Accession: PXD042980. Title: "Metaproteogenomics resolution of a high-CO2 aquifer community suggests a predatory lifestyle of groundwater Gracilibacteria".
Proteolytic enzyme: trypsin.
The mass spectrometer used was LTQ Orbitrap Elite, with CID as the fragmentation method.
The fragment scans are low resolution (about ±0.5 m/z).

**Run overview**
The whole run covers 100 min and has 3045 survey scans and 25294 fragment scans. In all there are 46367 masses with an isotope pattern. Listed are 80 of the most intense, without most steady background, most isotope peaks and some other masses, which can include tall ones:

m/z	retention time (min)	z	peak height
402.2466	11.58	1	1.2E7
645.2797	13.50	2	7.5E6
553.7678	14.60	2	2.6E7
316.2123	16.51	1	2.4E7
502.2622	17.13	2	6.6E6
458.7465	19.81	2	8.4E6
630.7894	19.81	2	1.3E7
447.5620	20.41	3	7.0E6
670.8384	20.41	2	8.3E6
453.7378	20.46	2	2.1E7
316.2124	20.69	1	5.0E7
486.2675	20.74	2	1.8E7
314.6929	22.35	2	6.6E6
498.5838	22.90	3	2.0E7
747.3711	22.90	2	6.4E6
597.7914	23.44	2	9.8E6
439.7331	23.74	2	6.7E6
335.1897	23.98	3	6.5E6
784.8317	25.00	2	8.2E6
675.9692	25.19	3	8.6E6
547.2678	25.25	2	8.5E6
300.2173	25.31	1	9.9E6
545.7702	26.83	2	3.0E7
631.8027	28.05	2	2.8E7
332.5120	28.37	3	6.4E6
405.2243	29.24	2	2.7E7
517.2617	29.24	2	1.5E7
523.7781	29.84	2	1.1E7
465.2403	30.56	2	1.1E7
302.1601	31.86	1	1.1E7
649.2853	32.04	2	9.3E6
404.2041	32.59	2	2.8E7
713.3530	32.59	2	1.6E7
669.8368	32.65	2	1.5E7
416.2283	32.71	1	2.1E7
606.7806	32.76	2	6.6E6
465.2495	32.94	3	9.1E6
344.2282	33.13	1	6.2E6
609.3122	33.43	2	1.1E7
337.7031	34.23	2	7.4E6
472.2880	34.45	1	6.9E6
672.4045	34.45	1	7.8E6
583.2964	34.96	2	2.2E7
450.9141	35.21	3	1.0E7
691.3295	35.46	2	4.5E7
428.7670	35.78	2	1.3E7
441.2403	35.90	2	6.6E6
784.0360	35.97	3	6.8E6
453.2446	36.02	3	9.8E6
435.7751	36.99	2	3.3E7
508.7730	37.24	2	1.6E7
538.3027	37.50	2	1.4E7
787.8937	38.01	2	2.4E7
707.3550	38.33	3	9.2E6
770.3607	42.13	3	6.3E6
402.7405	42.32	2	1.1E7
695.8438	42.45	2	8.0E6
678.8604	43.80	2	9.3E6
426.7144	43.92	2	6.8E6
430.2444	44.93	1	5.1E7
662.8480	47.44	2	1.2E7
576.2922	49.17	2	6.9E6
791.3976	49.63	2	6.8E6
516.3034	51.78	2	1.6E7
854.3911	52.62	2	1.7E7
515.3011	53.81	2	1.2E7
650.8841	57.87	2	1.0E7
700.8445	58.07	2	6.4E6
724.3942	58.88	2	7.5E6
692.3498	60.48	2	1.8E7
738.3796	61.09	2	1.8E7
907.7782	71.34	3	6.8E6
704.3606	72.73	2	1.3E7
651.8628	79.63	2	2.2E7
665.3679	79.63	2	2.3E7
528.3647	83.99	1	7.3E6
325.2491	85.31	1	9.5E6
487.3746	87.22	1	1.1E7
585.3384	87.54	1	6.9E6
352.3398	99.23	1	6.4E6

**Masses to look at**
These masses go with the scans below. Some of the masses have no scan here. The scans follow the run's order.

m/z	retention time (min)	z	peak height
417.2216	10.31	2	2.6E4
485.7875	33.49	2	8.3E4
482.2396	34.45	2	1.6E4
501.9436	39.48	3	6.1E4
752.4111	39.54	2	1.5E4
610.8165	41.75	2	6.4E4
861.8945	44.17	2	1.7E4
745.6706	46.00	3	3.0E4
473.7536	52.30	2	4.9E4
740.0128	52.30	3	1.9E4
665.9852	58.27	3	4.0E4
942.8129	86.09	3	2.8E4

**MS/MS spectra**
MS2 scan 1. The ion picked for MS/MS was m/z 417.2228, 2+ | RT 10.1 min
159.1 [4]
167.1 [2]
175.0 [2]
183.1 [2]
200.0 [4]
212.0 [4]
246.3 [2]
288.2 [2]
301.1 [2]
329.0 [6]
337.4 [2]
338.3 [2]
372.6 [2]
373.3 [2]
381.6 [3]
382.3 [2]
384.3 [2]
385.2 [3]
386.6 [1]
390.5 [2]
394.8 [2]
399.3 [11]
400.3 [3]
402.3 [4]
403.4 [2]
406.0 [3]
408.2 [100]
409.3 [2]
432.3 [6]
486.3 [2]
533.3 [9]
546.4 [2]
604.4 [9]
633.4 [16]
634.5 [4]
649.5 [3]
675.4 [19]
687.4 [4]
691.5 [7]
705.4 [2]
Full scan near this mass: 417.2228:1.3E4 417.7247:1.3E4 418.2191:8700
Assigned peaks:
159.1	b2
246.3	y2
301.1	b4
338.3	y7 2+
384.3	b5-H2O
385.2	b5-NH3
402.3	b5
408.2	prec-H2O 2+
432.3	y4
533.3	y5
604.4	y6
675.4	y7
687.4	b8
Interpretation: ASAATGEVK
ID confidence: 99%

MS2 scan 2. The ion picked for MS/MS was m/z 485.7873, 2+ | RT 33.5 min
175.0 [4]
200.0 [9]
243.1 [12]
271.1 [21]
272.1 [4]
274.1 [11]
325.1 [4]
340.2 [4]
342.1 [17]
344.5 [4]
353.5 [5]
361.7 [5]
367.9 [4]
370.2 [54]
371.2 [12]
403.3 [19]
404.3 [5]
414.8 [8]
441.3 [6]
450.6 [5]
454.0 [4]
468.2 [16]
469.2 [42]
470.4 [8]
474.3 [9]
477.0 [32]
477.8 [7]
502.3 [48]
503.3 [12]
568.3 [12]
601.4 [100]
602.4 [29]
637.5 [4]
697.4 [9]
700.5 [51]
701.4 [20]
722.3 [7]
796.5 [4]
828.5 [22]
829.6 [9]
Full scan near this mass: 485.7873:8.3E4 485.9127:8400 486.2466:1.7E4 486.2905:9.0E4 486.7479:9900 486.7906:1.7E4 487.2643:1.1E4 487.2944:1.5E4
Assigned peaks:
175.0	y1
200.0	b3
243.1	a4
271.1	b4
274.1	y2
370.2	b5
371.2	b5 isotope
403.3	y3
404.3	y3 isotope
414.8	y8 2+
469.2	b6
470.4	b6 isotope
477.0	prec-H2O 2+
502.3	y4
503.3	y4 isotope
568.3	b7
601.4	y5
602.4	y5 isotope
697.4	b8
700.5	y6
701.4	y6 isotope
796.5	b9
828.5	y8
829.6	y8 isotope
Interpretation: AAGAVVVEVR
ID confidence: 99%

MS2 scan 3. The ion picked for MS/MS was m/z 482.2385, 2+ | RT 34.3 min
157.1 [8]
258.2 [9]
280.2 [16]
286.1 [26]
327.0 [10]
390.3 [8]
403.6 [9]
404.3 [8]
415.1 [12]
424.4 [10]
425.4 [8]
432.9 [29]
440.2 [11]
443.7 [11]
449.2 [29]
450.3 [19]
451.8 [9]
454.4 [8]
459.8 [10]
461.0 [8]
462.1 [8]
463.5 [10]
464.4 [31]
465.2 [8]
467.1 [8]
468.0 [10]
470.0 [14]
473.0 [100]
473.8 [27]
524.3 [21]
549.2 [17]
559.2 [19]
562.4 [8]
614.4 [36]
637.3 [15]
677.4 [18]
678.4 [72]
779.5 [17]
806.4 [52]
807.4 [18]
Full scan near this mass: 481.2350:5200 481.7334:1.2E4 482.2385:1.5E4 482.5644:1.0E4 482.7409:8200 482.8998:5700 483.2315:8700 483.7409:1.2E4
Assigned peaks: none made
Interpretation: no reliable match

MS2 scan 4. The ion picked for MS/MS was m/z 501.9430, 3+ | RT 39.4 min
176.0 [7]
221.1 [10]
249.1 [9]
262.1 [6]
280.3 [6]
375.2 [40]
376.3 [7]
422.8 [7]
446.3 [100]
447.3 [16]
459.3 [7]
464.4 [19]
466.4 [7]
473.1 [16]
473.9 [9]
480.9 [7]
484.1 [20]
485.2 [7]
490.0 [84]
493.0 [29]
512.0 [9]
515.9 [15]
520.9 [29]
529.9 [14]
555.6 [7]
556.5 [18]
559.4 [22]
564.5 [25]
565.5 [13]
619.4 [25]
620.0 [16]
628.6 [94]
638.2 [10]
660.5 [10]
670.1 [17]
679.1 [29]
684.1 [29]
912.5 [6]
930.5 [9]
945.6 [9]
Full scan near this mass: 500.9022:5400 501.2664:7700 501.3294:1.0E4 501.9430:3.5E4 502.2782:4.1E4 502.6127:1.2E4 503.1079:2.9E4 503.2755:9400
Assigned peaks:
221.1	a2
249.1	b2
262.1	y2
280.3	y5 2+
375.2	y3
376.3	y3 isotope
422.8	b8 2+
446.3	y4
447.3	y4 isotope
464.4	b9-H2O 2+
473.1	b9 2+
515.9	y10 2+
520.9	b10-H2O 2+
529.9	b10 2+
556.5	b11-H2O 2+
559.4	y5
564.5	y11 2+
619.4	y12-H2O 2+
628.6	y12 2+
660.5	y6
670.1	y13-H2O 2+
679.1	y13 2+
Interpretation: FTKPPTGDTLAISR
ID confidence: 99%

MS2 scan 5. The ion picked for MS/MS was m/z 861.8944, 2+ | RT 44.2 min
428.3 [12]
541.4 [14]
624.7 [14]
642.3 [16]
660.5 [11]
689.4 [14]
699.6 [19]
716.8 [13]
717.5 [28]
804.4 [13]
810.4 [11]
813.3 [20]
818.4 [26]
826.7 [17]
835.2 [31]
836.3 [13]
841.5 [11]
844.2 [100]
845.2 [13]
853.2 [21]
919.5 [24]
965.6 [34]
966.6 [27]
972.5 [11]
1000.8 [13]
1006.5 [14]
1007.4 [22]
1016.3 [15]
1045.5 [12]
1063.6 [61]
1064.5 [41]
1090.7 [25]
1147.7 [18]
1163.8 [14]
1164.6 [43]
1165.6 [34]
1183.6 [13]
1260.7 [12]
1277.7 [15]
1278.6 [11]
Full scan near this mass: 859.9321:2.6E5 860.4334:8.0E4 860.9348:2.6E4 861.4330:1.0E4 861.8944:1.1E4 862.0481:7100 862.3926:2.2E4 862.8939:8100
Assigned peaks:
428.3	b5-H2O
541.4	b6-H2O
660.5	b7
689.4	y5
699.6	b8-H2O
717.5	b8
818.4	y6
853.2	prec-H2O 2+
919.5	y7
1006.5	y8
1063.6	y9
1064.5	y9 isotope
1163.8	b12
1164.6	y10
1165.6	y10 isotope
1260.7	y11-NH3
1277.7	y11
1278.6	y11 isotope
Interpretation: SSVTALTGSTEEEQFH
ID confidence: 99%

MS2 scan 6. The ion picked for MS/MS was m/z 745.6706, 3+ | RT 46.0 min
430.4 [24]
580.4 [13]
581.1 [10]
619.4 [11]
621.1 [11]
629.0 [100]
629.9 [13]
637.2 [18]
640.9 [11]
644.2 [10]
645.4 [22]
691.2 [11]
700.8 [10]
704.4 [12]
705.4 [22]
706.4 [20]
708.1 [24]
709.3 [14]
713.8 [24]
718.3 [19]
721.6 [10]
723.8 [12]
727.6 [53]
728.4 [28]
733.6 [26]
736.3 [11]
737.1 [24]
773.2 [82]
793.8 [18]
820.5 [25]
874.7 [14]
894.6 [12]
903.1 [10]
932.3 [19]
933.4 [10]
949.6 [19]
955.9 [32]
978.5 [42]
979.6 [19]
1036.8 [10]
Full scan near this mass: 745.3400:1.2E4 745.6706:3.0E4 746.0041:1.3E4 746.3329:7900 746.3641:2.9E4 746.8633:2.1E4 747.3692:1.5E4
Assigned peaks:
430.4	y4
580.4	y11 2+
629.0	y12 2+
644.2	b11 2+
705.4	y7
820.5	y8
894.6	b16-H2O 2+
949.6	y9
Interpretation: SPWSN[Deamidated]KYDPPLEDGAM[Oxidation]PSAR
ID confidence: 40%
Other possibilities: SPWSNKYDPPLEDGAM[Oxidation]PSAR at M+1, probability 20%; another sequence or form, probability 40%
A deamidated peptide is hard to tell from a heavier isotope of the unmodified one.

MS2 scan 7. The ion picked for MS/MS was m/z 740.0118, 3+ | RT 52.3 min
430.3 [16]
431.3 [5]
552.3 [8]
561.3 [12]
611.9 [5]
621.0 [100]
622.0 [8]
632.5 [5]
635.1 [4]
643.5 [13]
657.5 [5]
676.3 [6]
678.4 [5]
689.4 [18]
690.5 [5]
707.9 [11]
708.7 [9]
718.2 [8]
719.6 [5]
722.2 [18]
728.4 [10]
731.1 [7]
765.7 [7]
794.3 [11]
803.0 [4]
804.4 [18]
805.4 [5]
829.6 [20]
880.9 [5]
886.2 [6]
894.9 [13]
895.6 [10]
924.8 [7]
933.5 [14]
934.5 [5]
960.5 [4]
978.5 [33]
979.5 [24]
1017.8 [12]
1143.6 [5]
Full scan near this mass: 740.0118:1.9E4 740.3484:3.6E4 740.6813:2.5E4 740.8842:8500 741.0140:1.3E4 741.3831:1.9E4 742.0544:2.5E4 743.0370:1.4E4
Assigned peaks:
430.3	y4
431.3	y4 isotope
561.3	y5
611.9	y12-H2O 2+
621.0	y12 2+
632.5	y6
643.5	b11 2+
678.4	y13 2+
689.4	y7
690.5	y7 isotope
707.9	b12 2+
765.7	b13 2+
794.3	b14 2+
804.4	y8
805.4	y8 isotope
829.6	b15 2+
880.9	y16 2+
894.9	b16 2+
933.5	y9
978.5	b8
979.5	b8 isotope
1017.8	y18 2+
1143.6	y11
Interpretation: SPWSNKYDPPLEDGAMPSAR
ID confidence: 99%

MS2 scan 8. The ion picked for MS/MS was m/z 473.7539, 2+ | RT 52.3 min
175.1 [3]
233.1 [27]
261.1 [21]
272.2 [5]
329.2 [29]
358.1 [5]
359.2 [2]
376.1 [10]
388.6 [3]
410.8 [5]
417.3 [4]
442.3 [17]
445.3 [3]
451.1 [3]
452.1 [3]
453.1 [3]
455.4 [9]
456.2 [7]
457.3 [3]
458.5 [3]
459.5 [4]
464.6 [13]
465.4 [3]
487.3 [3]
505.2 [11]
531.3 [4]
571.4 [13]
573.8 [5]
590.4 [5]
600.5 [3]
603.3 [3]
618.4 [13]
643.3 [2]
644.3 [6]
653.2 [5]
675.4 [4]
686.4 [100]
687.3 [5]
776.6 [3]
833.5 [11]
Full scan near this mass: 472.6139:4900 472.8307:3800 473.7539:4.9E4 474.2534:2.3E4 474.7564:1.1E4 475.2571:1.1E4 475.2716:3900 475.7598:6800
Assigned peaks:
175.1	y1
233.1	a2
261.1	b2
272.2	y2
329.2	y3
358.1	b3-H2O
376.1	b3
417.3	y7 2+
442.3	y4
464.6	prec-H2O 2+
487.3	b4-H2O
505.2	b4
571.4	y5
590.4	a5
618.4	b5
675.4	b6
686.4	y6
687.3	y6 isotope
833.5	y7
Interpretation: LFDELGPR
ID confidence: 50%
Other possibilities: LFDEIGPR, probability 50%
I/L variants: identical fragment masses.

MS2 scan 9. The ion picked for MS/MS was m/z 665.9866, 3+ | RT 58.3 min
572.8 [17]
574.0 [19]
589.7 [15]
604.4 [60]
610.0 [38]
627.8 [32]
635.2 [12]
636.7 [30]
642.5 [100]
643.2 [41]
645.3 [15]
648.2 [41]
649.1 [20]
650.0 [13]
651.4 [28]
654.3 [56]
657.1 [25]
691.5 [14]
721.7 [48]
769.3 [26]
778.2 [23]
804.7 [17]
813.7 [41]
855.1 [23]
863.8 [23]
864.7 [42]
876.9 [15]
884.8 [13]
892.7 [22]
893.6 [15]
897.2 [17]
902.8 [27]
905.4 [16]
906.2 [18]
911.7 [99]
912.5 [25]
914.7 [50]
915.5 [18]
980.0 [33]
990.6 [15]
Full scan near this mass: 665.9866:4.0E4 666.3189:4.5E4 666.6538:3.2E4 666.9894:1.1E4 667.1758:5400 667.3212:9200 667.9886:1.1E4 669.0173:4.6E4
Assigned peaks: none made
Interpretation: no confident match

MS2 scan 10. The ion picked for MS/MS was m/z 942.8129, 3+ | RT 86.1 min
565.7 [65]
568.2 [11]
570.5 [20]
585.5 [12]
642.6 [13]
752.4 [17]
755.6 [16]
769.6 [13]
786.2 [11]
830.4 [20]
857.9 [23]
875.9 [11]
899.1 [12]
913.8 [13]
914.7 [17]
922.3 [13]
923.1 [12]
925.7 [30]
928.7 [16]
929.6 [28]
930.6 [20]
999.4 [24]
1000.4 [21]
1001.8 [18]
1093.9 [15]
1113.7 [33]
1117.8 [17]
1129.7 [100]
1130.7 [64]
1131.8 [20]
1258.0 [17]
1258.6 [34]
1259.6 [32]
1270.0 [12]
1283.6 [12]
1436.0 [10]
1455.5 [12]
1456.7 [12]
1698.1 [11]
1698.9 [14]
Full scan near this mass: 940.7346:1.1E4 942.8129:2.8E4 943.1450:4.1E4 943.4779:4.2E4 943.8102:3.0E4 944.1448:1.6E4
Assigned peaks:
565.7	y9 2+
570.5	y4
830.4	b7
929.6	b8
930.6	b8 isotope
999.4	y17 2+
1093.9	b19 2+
1113.7	b10
1129.7	y9
1130.7	y9 isotope
1258.6	y10
1259.6	y10 isotope
1698.1	b15
1698.9	b15 isotope
Interpretation: DFPEIEVVAINDLLEPDYLAYM[Oxidation]LK
ID confidence: 90%

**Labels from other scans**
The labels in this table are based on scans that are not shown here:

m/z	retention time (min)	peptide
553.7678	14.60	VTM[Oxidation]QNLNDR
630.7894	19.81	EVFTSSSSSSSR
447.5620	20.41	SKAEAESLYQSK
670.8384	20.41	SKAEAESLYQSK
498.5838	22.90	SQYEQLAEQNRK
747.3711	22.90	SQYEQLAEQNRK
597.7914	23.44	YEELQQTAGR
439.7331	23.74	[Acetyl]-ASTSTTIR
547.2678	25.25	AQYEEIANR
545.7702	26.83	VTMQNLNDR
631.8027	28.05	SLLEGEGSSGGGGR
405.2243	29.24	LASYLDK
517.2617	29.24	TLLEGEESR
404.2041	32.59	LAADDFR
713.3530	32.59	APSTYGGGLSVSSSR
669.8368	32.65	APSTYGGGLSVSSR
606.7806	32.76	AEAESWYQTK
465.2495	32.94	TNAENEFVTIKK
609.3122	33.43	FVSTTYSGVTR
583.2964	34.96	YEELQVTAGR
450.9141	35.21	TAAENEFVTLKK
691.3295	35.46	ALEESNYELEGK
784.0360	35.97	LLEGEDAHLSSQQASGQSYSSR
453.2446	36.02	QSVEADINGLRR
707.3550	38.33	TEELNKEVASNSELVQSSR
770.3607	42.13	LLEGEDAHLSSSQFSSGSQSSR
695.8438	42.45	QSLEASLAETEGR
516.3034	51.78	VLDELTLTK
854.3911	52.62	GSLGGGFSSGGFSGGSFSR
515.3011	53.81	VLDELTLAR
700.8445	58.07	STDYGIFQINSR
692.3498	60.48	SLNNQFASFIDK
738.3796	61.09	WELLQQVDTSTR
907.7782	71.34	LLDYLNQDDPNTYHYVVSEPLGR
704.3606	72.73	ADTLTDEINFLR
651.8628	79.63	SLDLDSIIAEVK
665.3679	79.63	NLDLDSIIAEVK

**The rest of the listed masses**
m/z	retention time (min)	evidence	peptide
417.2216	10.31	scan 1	ASAATGEVK
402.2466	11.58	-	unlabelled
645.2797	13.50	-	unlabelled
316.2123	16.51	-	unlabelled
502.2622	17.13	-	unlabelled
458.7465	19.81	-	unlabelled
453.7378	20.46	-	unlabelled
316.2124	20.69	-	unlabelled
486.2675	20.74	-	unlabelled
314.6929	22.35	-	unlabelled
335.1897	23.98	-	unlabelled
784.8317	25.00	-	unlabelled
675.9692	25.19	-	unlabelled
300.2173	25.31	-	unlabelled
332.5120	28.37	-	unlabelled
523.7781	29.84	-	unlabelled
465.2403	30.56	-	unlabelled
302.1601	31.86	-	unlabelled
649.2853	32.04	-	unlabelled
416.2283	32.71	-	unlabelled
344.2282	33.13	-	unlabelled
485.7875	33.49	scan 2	AAGAVVVEVR
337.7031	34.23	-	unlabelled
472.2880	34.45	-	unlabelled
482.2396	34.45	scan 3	unlabelled
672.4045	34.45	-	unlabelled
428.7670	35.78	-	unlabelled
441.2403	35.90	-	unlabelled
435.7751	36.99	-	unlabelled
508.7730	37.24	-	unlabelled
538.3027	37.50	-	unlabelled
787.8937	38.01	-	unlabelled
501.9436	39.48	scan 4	FTKPPTGDTLAISR
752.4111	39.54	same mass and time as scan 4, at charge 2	FTKPPTGDTLAISR
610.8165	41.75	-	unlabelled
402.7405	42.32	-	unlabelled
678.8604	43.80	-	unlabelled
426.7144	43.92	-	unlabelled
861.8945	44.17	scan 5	SSVTALTGSTEEEQFH
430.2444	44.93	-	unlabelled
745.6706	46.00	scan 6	SPWSN[Deamidated]KYDPPLEDGAM[Oxidation]PSAR (only a guess)
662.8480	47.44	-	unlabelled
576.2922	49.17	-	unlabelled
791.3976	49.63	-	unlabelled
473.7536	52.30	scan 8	LFDELGPR (I or L uncertain)
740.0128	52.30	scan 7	SPWSNKYDPPLEDGAMPSAR
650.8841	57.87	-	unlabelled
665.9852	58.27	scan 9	unlabelled
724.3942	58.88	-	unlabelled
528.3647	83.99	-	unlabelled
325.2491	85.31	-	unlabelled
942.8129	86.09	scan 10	DFPEIEVVAINDLLEPDYLAYM[Oxidation]LK
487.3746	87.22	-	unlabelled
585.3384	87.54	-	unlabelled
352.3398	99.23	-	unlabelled